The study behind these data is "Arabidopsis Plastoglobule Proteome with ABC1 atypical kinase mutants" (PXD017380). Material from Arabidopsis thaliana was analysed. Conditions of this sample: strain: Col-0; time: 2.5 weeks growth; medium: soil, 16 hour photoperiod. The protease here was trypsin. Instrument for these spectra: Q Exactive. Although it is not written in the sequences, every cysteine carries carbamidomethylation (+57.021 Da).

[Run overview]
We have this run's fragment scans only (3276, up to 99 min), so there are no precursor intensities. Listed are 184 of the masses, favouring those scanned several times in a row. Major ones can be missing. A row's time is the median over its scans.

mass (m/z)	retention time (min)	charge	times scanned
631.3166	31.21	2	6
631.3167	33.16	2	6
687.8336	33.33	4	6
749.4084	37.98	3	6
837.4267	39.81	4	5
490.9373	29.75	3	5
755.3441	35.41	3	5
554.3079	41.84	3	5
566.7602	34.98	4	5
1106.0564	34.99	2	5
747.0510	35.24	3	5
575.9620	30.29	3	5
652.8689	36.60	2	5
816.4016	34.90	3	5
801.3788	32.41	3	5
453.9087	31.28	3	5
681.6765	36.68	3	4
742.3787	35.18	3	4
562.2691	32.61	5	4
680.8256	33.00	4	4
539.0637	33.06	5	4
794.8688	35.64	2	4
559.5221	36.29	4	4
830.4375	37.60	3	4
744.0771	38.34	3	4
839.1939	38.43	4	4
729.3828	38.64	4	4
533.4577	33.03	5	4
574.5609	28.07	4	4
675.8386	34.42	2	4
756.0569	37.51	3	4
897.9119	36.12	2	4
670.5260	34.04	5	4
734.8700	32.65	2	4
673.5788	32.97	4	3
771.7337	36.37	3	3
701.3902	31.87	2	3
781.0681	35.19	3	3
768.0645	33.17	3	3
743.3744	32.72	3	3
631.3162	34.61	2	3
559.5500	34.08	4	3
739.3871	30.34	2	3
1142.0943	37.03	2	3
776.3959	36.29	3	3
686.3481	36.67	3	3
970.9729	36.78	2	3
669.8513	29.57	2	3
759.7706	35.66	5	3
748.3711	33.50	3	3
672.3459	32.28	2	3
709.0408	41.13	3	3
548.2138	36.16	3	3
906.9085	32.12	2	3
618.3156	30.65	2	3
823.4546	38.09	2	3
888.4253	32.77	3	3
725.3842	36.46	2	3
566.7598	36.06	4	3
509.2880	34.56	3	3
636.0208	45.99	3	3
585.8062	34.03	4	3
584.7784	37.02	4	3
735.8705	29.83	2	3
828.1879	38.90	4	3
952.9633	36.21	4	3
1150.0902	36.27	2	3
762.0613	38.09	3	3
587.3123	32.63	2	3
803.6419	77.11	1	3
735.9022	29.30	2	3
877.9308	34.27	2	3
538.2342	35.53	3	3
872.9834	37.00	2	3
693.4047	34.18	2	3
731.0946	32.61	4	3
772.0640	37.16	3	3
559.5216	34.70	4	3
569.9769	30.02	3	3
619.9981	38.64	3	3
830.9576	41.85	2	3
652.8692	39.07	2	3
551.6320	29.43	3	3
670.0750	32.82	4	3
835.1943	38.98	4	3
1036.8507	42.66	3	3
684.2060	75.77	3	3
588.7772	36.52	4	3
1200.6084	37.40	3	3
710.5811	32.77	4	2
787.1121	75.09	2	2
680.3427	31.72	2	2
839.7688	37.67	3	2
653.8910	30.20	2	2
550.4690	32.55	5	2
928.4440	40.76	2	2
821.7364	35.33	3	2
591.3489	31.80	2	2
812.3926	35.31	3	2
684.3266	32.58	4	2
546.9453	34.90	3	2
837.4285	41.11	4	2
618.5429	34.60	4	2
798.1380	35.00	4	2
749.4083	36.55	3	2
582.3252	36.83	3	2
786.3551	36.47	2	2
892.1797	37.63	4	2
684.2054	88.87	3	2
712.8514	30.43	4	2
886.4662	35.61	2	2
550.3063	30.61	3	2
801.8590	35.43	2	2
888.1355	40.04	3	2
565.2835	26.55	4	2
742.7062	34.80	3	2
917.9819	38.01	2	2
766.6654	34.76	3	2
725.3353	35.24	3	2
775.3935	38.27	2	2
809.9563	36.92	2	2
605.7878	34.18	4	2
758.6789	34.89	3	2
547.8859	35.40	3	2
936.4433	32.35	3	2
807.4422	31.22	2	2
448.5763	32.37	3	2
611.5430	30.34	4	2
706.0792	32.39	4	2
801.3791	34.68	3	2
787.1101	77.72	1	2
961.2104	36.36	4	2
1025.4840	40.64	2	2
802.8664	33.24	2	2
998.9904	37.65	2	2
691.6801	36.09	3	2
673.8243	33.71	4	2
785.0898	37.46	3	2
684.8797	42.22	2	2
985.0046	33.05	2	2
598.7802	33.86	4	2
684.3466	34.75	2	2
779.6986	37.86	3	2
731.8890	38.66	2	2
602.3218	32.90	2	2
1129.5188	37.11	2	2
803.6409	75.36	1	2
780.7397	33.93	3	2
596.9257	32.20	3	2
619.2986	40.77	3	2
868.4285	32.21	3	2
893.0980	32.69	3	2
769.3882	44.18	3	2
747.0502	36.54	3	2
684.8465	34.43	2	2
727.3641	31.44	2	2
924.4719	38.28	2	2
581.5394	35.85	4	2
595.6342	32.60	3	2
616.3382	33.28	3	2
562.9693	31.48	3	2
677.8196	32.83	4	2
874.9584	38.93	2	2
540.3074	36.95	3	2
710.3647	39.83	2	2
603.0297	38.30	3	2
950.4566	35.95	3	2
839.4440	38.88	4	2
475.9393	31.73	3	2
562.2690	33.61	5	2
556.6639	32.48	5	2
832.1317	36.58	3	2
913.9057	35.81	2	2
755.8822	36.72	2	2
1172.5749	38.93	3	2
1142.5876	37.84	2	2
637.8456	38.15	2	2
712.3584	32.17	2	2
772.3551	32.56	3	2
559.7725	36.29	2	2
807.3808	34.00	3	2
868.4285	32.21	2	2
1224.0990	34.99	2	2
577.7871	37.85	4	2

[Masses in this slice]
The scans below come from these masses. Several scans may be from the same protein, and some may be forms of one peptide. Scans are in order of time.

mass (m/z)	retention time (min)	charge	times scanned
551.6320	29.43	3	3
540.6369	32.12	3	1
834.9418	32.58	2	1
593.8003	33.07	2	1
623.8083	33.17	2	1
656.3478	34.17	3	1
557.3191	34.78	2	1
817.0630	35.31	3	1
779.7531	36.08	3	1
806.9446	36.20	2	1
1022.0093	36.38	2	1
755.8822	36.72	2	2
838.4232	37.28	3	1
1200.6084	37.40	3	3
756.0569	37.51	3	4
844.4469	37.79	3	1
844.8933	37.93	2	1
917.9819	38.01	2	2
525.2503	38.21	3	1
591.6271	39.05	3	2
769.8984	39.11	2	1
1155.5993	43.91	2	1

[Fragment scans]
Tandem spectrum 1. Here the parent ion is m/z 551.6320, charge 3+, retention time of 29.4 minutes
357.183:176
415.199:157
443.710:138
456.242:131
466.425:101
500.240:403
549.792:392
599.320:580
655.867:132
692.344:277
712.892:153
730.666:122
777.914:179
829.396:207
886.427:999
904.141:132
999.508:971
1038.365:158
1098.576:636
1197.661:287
Top hit: VENIVVIGHSACGGIK (prob. 0.99)
Annotated peaks:
357.183:176 ?
415.199:157 y8++
443.710:138 y9++
456.242:131 b4
466.425:101 ?
500.240:403 ?
549.792:392 y11++
599.320:580 y12++
655.867:132 y13++
692.344:277 y7
712.892:153 y14++
730.666:122 ?
777.914:179 ?
829.396:207 y8
886.427:999 y9
904.141:132 ?
999.508:971 y10
1038.365:158 ?
1098.576:636 y11
1197.661:287 y12

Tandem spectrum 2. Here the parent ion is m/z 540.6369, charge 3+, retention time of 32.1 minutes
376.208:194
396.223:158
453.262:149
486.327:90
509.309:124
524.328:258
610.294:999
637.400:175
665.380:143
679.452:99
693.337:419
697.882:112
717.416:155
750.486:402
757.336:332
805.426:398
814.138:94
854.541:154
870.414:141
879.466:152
Top hit: ILKPGGLALM(+15.99)SFSNR (prob. 0.90)
Annotated peaks:
376.208:194 ?
396.223:158 PGGLA internal
453.262:149 ?
486.327:90 ?
509.309:124 PGGLAL internal
524.328:258 ?
610.294:999 y5
637.400:175 ?
665.380:143 ?
679.452:99 b7
693.337:419 y6-CH4SO
697.882:112 ?
717.416:155 ?
750.486:402 b8
757.336:332 y6
805.426:398 ?
814.138:94 ?
854.541:154 ?
870.414:141 y7
879.466:152 ?

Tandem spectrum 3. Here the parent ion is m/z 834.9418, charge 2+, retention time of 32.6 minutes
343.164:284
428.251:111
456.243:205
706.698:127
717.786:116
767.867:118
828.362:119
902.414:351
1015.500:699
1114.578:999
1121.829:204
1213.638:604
Top hit: VENIVVIGH(+15.99)SACGGIK (prob. 0.35) or other (prob. 0.65)
Annotated peaks:
343.164:284 b3
428.251:111 a4
456.243:205 b4
706.698:127 ?
717.786:116 ?
767.867:118 ?
828.362:119 y8-NH3
902.414:351 y9
1015.500:699 y10
1114.578:999 y11
1121.829:204 ?
1213.638:604 y12

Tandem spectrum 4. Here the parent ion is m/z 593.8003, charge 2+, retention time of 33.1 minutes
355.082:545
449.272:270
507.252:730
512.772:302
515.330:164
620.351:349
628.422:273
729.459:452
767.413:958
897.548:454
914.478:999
Top hit: GSQFFICTVK (prob. 0.90)
Annotated peaks:
355.082:545 ?
449.272:270 ?
507.252:730 y4
512.772:302 y8-H2O++
515.330:164 ?
620.351:349 y5
628.422:273 ?
729.459:452 ?
767.413:958 y6
897.548:454 ?
914.478:999 y7

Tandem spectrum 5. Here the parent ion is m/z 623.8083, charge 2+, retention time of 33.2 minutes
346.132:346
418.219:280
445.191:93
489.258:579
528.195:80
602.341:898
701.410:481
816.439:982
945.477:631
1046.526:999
Top hit: AETEDVIAGWR (prob. 0.99)
Annotated peaks:
346.132:346 ?
418.219:280 y3
445.191:93 TEDV internal
489.258:579 y4
528.195:80 b5-H2O
602.341:898 y5
701.410:481 y6
816.439:982 y7
945.477:631 y8
1046.526:999 y9

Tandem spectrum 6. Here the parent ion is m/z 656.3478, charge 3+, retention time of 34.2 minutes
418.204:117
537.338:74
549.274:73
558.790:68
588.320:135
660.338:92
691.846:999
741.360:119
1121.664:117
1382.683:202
Top hit: TLLTGVPNLAM(+15.99)VHGVDGEK (prob. 0.60) or other (prob. 0.40)
Annotated peaks:
418.204:117 ?
537.338:74 ?
549.274:73 ?
558.790:68 ?
588.320:135 ?
660.338:92 ?
691.846:999 y13++
741.360:119 y7
1121.664:117 ?
1382.683:202 y13

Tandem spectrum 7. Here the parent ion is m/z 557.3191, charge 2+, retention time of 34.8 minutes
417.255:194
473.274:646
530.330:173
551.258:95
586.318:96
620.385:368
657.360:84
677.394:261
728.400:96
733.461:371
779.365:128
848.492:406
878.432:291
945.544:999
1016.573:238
Top hit: PAPDIFLAAAK (prob. 0.99)
Annotated peaks:
417.255:194 ?
473.274:646 y9++
530.330:173 ?
551.258:95 ?
586.318:96 ?
620.385:368 y6
657.360:84 PDIFLA internal
677.394:261 ?
728.400:96 ?
733.461:371 y7
779.365:128 ?
848.492:406 y8
878.432:291 ?
945.544:999 y9
1016.573:238 y10

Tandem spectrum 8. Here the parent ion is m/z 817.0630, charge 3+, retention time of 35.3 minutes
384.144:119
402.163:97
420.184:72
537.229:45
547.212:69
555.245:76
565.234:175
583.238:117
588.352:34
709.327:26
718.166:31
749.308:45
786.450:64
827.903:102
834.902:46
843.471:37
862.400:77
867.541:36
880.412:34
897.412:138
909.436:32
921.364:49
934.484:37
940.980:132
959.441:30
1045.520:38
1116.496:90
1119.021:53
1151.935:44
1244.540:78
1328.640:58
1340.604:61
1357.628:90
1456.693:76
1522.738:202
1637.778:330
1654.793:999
Top hit: no confident match

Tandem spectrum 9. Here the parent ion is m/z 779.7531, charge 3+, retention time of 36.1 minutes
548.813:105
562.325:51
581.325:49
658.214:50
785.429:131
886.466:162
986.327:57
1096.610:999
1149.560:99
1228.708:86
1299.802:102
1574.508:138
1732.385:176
Top hit: GVAETTIVDNQIPLTGPNSVVGR (prob. 0.60) or other (prob. 0.40)
Annotated peaks:
548.813:105 y11++
562.325:51 ?
581.325:49 ?
658.214:50 ?
785.429:131 y8
886.466:162 b9
986.327:57 ?
1096.610:999 y11
1149.560:99 ?
1228.708:86 ?
1299.802:102 ?
1574.508:138 ?
1732.385:176 ?

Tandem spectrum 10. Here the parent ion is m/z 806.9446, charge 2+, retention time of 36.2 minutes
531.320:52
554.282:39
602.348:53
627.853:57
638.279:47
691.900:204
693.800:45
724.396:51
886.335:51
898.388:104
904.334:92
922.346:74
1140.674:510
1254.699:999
Top hit: TEKPEDLVVALAEAK (prob. 0.90)
Annotated peaks:
531.320:52 y5
554.282:39 PEDLV internal
602.348:53 y6
627.853:57 y12++
638.279:47 ?
691.900:204 y13++
693.800:45 ?
724.396:51 ?
886.335:51 ?
898.388:104 ?
904.334:92 ?
922.346:74 ?
1140.674:510 ?
1254.699:999 y12

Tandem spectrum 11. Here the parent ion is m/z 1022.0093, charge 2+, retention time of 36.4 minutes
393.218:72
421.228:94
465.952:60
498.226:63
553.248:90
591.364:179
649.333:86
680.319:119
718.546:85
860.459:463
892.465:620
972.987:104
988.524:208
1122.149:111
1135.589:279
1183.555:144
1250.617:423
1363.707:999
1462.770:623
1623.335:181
Top hit: VCPSHVLDFQPGDAFVVR (prob. 0.90)
Annotated peaks:
393.218:72 ?
421.228:94 ?
465.952:60 ?
498.226:63 ?
553.248:90 ?
591.364:179 y5
649.333:86 PSHVLD internal
680.319:119 b6
718.546:85 ?
860.459:463 y8
892.465:620 y16++
972.987:104 ?
988.524:208 y9
1122.149:111 ?
1135.589:279 y10
1183.555:144 b10
1250.617:423 y11
1363.707:999 y12
1462.770:623 y13
1623.335:181 ?

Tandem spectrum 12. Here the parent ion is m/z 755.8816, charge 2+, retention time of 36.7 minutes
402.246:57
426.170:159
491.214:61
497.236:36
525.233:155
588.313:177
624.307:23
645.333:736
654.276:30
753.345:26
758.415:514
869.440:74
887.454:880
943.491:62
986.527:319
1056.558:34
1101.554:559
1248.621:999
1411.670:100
Top hit: VYFDVEIGGEVAGR (prob. 0.99)
Annotated peaks:
402.246:57 y4
426.170:159 ?
491.214:61 FDVE internal
497.236:36 a4
525.233:155 b4
588.313:177 y6
624.307:23 b5
645.333:736 y7
654.276:30 ?
753.345:26 b6
758.415:514 y8
869.440:74 y9-H2O
887.454:880 y9
943.491:62 ?
986.527:319 y10
1056.558:34 ?
1101.554:559 y11
1248.621:999 y12
1411.670:100 ?

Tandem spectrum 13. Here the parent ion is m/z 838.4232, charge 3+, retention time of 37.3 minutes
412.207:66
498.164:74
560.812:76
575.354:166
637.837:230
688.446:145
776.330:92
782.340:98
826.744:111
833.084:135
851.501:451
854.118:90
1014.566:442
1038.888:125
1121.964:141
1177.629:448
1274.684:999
Top hit: MHQEAETIWIPELARLMSETK (prob. 0.60) or other (prob. 0.40)
Annotated peaks:
412.207:66 ?
498.164:74 ?
560.812:76 ?
575.354:166 ?
637.837:230 y11++
688.446:145 ?
776.330:92 ?
782.340:98 ?
826.744:111 ?
833.084:135 ?
851.501:451 ?
854.118:90 ?
1014.566:442 ?
1038.888:125 ?
1121.964:141 ?
1177.629:448 y10
1274.684:999 y11

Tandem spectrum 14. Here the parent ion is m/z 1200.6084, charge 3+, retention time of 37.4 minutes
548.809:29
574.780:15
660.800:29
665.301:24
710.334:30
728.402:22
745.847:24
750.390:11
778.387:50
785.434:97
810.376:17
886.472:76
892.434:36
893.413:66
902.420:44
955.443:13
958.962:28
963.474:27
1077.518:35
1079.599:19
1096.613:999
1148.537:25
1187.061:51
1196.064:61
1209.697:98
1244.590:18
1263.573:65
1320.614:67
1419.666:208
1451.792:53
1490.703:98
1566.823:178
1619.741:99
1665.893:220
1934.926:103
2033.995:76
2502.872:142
Top hit: HAGDLGNINANADGVAETTIVDNQIPLTGPNSVVGR (prob. 0.99)
Annotated peaks:
548.809:29 y11++
574.780:15 b12++
660.800:29 b14++
665.301:24 b7
710.334:30 b15++
728.402:22 y7
745.847:24 b16++
750.390:11 a8
778.387:50 b8
785.434:97 y8
810.376:17 b17++
886.472:76 y9
892.434:36 b9
893.413:66 ?
902.420:44 b19-H2O++
955.443:13 ?
958.962:28 b20-H2O++
963.474:27 b10
1077.518:35 b11
1079.599:19 y11-NH3
1096.613:999 y11
1148.537:25 b12
1187.061:51 b24-H2O++
1196.064:61 b24++
1209.697:98 y12
1244.590:18 ?
1263.573:65 b13
1320.614:67 ?
1419.666:208 b15
1451.792:53 y14
1490.703:98 b16
1566.823:178 y15
1619.741:99 b17
1665.893:220 y16
1934.926:103 b20
2033.995:76 b21
2502.872:142 ?

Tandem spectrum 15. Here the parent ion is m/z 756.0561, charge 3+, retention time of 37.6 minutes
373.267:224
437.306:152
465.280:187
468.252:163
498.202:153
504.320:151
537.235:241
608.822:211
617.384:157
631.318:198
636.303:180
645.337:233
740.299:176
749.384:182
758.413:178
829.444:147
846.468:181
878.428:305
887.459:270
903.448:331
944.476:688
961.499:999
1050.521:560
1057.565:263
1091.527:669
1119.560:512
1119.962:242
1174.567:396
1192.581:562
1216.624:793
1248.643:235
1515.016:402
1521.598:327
Top hit: YAKPESGIGFPGALELVTECK (prob. 0.90)
Annotated peaks:
373.267:224 ?
437.306:152 ?
465.280:187 ?
468.252:163 ?
498.202:153 ?
504.320:151 ?
537.235:241 y4
608.822:211 y11++
617.384:157 ?
631.318:198 ?
636.303:180 y5
645.337:233 ?
740.299:176 ?
749.384:182 y6
758.413:178 ?
829.444:147 ?
846.468:181 ?
878.428:305 y7
887.459:270 ?
903.448:331 b9
944.476:688 ?
961.499:999 ?
1050.521:560 b10
1057.565:263 ?
1091.527:669 ?
1119.560:512 y10
1119.962:242 ?
1174.567:396 ?
1192.581:562 ?
1216.624:793 y11
1248.643:235 ?
1515.016:402 ?
1521.598:327 ?

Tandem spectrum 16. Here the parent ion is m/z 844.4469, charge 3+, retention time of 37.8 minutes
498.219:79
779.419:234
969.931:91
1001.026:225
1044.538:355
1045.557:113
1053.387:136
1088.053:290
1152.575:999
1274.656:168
Top hit: VKESSAFRDIPVVIMSSENVPAR (prob. 0.60) or other (prob. 0.40)
Annotated peaks:
498.219:79 ?
779.419:234 ?
969.931:91 ?
1001.026:225 y18++
1044.538:355 y19++
1045.557:113 ?
1053.387:136 ?
1088.053:290 y20++
1152.575:999 y21++
1274.656:168 ?

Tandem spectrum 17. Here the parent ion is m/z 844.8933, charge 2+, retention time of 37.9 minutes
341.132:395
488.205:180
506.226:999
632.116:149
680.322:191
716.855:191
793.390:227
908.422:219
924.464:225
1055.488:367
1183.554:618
Compared with scan 11, the neutral mass is about 354.23 Da lighter. The peaks in common include that scan's b6 and b10. Shifted by that mass: scan 11's y8 to 506.226 (y5 here).
Top hit: VCPSHVLDFQPGDAF (prob. 0.90)
Annotated peaks:
341.132:395 ?
488.205:180 y5-H2O
506.226:999 y5
632.116:149 ?
680.322:191 b6
716.855:191 ?
793.390:227 b7
908.422:219 b8
924.464:225 ?
1055.488:367 b9
1183.554:618 b10

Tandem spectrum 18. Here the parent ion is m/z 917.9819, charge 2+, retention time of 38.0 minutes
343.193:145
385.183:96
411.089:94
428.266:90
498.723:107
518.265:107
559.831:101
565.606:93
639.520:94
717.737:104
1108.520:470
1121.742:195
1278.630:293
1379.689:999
Top hit: ITAGITGLSEVQFDVER (prob. 0.90)
Annotated peaks:
343.193:145 b4
385.183:96 ?
411.089:94 ?
428.266:90 ?
498.723:107 ?
518.265:107 y4
559.831:101 ?
565.606:93 ?
639.520:94 ?
717.737:104 ?
1108.520:470 y9
1121.742:195 ?
1278.630:293 y11
1379.689:999 y12

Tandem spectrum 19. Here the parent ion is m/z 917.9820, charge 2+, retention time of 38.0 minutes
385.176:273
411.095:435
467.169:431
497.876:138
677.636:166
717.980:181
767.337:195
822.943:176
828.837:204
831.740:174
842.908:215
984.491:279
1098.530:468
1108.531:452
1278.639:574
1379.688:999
Same precursor as scan 18 and at about the same time. The peaks in common include that scan's y9, y11 and y12.
Top hit: ITAGITGLSEVQFDVER (prob. 0.60) or other (prob. 0.40)
Annotated peaks:
385.176:273 ?
411.095:435 ?
467.169:431 ?
497.876:138 ?
677.636:166 ?
717.980:181 ?
767.337:195 ?
822.943:176 ?
828.837:204 ?
831.740:174 ?
842.908:215 ?
984.491:279 ?
1098.530:468 ?
1108.531:452 y9
1278.639:574 y11
1379.688:999 y12

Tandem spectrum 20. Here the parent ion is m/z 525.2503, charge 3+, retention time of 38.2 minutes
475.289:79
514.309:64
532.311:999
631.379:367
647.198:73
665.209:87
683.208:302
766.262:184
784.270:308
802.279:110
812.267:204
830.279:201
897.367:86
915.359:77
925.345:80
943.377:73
Top hit: EEDIDGFLVGGASLK plus an aluminium ion in place of three protons (+23.958 Da), site not determined (prob. 0.40) or other (prob. 0.60)
Annotated peaks:
475.289:79 y5
514.309:64 ?
532.311:999 y6
631.379:367 y7
647.198:73 ?
665.209:87 b6-H2O
683.208:302 b6
766.262:184 ?
784.270:308 ?
802.279:110 ?
812.267:204 b7-H2O
830.279:201 b7
897.367:86 ?
915.359:77 ?
925.345:80 ?
943.377:73 ?

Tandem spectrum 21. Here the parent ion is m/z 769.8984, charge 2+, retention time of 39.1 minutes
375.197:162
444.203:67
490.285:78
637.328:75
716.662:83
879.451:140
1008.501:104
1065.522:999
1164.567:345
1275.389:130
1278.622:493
Top hit: FLNVSSNTLDFPGK (prob. 0.60) or other (prob. 0.40)
Annotated peaks:
375.197:162 b3
444.203:67 ?
490.285:78 ?
637.328:75 ?
716.662:83 ?
879.451:140 ?
1008.501:104 ?
1065.522:999 y10
1164.567:345 y11
1275.389:130 ?
1278.622:493 y12

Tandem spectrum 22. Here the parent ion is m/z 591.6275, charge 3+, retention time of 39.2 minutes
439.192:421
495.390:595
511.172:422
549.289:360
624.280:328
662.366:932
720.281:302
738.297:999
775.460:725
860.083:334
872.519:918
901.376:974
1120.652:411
Top hit: SGGLGDLNYPLISDVTK plus an aluminium ion in place of three protons (+23.958 Da), site not determined (prob. 0.40) or other (prob. 0.60)
Annotated peaks:
439.192:421 ?
495.390:595 ?
511.172:422 b6
549.289:360 y5
624.280:328 ?
662.366:932 y6
720.281:302 b8-H2O
738.297:999 b8
775.460:725 y7
860.083:334 ?
872.519:918 y8
901.376:974 b9
1120.652:411 ?

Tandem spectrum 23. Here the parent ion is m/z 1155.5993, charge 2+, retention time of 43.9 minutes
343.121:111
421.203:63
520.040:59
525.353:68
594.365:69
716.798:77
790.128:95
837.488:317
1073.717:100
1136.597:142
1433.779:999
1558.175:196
Top hit: EVEVGSYLPLSPSDPSFVLFK (prob. 0.60) or other (prob. 0.40)
Annotated peaks:
343.121:111 ?
421.203:63 ?
520.040:59 ?
525.353:68 ?
594.365:69 ?
716.798:77 ?
790.128:95 ?
837.488:317 y7
1073.717:100 ?
1136.597:142 y10
1433.779:999 y13
1558.175:196 ?

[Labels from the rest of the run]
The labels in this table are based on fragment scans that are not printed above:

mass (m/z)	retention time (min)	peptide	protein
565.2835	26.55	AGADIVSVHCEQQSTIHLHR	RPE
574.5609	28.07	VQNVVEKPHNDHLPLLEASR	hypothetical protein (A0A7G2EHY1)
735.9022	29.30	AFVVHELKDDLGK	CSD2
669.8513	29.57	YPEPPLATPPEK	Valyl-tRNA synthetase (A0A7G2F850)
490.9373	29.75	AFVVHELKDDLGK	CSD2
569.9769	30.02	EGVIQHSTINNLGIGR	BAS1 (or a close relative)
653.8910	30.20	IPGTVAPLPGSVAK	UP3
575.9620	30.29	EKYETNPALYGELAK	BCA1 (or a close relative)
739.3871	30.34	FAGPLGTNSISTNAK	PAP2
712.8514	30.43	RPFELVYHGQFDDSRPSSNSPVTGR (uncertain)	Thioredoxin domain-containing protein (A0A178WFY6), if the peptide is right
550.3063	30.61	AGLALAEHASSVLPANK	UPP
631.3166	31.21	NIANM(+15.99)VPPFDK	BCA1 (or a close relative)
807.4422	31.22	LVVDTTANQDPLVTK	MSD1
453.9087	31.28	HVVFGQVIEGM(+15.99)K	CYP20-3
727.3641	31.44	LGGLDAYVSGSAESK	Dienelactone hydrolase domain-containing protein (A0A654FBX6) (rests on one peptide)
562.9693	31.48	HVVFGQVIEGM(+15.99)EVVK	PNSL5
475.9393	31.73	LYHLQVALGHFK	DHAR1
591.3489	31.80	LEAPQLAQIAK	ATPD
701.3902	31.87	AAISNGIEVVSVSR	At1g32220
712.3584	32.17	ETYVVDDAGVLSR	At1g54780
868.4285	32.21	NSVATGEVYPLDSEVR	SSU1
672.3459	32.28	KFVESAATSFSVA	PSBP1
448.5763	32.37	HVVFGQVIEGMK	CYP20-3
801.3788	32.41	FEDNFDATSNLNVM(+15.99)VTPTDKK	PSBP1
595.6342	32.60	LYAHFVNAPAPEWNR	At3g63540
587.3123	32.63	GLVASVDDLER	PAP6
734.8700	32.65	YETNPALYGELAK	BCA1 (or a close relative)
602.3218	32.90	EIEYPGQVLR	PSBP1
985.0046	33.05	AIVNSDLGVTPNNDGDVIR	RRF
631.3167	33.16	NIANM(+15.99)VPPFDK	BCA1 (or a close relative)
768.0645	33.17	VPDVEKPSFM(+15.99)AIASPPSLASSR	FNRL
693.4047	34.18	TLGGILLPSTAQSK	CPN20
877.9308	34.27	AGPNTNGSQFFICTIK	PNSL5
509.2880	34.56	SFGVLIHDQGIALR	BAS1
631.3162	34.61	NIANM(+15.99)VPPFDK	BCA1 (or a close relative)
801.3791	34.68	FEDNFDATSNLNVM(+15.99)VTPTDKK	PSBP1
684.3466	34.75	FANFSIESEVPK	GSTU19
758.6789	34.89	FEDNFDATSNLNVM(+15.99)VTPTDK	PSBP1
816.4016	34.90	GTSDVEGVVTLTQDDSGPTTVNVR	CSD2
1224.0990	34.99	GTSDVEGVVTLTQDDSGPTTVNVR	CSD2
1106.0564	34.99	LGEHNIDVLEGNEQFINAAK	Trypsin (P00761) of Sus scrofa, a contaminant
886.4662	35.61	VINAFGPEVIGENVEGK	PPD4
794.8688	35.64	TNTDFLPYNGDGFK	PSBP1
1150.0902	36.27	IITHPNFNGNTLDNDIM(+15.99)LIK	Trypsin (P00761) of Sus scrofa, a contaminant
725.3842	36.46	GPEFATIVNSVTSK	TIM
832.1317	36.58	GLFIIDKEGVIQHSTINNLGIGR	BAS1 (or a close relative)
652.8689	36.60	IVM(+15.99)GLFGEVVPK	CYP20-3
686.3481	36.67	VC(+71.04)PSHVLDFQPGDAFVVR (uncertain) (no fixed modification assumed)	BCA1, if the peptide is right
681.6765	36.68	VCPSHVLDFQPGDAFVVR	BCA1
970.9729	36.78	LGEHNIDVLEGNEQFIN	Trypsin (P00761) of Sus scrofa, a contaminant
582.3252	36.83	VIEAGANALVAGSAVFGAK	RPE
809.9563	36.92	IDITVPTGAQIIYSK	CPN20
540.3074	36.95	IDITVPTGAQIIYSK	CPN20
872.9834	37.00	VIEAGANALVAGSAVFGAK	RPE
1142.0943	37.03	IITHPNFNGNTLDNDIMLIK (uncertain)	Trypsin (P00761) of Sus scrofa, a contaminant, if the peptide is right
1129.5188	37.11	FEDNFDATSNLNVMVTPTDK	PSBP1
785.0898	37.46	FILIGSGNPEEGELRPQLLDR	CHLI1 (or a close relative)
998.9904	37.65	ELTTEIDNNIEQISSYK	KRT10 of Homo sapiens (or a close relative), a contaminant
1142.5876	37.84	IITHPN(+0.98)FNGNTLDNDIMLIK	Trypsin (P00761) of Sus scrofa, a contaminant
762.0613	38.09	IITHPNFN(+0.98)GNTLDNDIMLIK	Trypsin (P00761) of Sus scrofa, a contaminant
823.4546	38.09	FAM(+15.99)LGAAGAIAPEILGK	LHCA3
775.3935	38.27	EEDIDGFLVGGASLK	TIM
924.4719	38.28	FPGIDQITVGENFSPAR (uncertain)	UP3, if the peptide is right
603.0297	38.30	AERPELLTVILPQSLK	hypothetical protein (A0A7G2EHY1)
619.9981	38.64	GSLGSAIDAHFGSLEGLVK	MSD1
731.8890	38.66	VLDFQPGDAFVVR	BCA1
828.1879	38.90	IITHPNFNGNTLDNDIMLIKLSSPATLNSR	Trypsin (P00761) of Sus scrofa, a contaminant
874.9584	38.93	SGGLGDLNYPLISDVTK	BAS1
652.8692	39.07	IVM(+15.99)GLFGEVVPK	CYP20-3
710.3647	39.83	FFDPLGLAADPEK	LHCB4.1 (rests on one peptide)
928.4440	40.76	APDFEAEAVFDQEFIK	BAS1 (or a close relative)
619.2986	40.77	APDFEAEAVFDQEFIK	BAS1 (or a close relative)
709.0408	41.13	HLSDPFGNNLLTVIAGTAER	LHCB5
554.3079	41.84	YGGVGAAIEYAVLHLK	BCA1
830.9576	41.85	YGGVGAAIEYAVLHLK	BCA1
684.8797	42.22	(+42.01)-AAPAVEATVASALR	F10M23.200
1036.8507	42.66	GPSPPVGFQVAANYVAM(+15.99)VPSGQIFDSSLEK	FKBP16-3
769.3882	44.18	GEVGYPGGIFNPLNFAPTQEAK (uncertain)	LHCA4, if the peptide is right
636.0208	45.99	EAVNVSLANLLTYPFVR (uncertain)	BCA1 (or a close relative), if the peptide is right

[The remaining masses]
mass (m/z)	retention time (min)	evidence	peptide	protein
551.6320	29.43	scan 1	VENIVVIGHSACGGIK	BCA1 (or a close relative)
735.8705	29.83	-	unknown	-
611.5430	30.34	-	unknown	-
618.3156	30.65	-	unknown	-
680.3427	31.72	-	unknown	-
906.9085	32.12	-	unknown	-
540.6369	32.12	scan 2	ILKPGGLALM(+15.99)SFSNR	Methyltransferase type 11 domain-containing protein (A0A178UTX2)
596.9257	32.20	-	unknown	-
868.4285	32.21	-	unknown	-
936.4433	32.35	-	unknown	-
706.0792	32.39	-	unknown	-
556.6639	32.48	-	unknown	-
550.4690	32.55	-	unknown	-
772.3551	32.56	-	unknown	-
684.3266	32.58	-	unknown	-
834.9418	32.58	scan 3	VENIVVIGH(+15.99)SACGGIK (only a guess)	BCA1 (or a close relative), if the peptide is right
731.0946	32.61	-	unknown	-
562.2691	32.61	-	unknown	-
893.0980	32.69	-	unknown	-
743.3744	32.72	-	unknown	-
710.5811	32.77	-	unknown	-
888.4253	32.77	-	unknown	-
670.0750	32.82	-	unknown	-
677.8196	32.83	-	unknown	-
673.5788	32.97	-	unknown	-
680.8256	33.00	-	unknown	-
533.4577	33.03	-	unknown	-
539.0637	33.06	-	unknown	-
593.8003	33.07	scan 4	GSQFFICTVK	CYP20-3 (or a close relative)
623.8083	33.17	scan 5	AETEDVIAGWR	Valyl-tRNA synthetase (A0A7G2F850)
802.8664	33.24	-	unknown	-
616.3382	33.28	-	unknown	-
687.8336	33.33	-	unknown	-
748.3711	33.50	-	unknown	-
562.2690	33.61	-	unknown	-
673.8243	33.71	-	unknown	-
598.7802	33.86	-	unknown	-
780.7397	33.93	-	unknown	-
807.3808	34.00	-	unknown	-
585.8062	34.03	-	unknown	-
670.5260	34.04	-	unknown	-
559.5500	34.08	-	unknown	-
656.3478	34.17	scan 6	TLLTGVPNLAM(+15.99)VHGVDGEK (uncertain)	F10M23.200, if the peptide is right
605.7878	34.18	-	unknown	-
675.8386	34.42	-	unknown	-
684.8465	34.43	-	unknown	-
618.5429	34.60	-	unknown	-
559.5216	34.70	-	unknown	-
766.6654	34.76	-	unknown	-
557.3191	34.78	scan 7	PAPDIFLAAAK	SOQ1
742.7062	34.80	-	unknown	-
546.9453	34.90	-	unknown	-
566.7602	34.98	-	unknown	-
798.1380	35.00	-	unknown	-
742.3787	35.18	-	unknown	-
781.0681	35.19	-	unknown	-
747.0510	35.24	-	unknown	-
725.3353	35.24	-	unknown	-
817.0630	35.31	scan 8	unknown	-
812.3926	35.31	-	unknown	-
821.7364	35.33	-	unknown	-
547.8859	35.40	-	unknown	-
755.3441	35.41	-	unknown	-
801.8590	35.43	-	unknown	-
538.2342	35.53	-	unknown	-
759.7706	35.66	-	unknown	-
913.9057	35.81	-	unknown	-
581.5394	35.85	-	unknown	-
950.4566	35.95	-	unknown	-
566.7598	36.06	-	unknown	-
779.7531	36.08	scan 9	GVAETTIVDNQIPLTGPNSVVGR (uncertain)	CSD2, if the peptide is right
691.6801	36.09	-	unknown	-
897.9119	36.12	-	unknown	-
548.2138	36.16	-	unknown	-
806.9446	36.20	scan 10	TEKPEDLVVALAEAK	Maf-like protein (A0A1P8BDL4)
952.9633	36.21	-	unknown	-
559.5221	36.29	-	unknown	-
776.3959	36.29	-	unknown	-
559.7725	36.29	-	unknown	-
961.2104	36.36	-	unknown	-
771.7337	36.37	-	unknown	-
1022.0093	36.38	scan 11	VCPSHVLDFQPGDAFVVR	BCA1
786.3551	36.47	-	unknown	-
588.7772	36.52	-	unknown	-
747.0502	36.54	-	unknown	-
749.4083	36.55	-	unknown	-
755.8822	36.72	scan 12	VYFDVEIGGEVAGR	CYP20-3
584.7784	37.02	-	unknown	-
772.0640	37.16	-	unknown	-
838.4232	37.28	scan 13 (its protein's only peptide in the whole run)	MHQEAETIWIPELARLMSETK (uncertain)	At5g11330 (Q9LFM4), if the peptide is right (rests on one peptide)
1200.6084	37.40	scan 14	HAGDLGNINANADGVAETTIVDNQIPLTGPNSVVGR	CSD2
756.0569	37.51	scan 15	YAKPESGIGFPGALELVTECK	SOQ1
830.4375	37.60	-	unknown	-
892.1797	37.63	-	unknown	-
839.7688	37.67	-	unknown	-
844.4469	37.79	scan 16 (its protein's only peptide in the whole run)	VKESSAFRDIPVVIMSSENVPAR (uncertain)	ARR9, if the peptide is right (rests on one peptide)
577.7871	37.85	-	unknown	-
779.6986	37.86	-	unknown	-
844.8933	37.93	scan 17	VCPSHVLDFQPGDAF	BCA1
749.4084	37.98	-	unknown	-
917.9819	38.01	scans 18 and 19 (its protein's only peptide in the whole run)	ITAGITGLSEVQFDVER	FAHD1 (rests on one peptide)
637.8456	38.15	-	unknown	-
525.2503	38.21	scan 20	EEDIDGFLVGGASLK plus an aluminium ion in place of three protons (+23.958 Da), site not determined (only a guess)	TIM, if the peptide is right
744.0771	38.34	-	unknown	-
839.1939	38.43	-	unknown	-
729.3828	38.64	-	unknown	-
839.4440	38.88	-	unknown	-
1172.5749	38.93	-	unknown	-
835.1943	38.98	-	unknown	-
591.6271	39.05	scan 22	SGGLGDLNYPLISDVTK with an aluminium ion in place of three protons (+23.958 Da) (unlocalised) (only a guess)	BAS1, if the peptide is right
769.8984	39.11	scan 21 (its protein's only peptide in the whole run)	FLNVSSNTLDFPGK (uncertain)	BRI1, if the peptide is right (rests on one peptide)
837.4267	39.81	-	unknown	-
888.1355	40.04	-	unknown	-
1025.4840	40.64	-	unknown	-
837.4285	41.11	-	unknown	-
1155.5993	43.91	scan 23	EVEVGSYLPLSPSDPSFVLFK (uncertain)	PPD6, if the peptide is right
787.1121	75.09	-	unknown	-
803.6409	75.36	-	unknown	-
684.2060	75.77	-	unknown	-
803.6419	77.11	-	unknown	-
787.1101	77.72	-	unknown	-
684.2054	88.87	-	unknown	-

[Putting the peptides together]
- Scans 1, 11 and 17: 3 peptides of Beta carbonic anhydrase 1, chloroplastic (BCA1, P27140). These scans cover residues 172-189 and 219-234 of its 347 residues. 1 of the peptides could also come from a close relative. Scan 3 may belong here too.
- Scans 4 and 12: 2 peptides of Peptidyl-prolyl cis-trans isomerase CYP20-3, chloroplastic (CYP20-3, P34791). These scans cover residues 97-110 and 200-209 of its 260 residues. 1 of the peptides could also come from a close relative.
- Scans 7 and 15: 2 peptides of Protein SUPPRESSOR OF QUENCHING 1, chloroplastic (SOQ1, Q8VZ10). These scans cover residues 153-173 and 218-228 of its 1055 residues.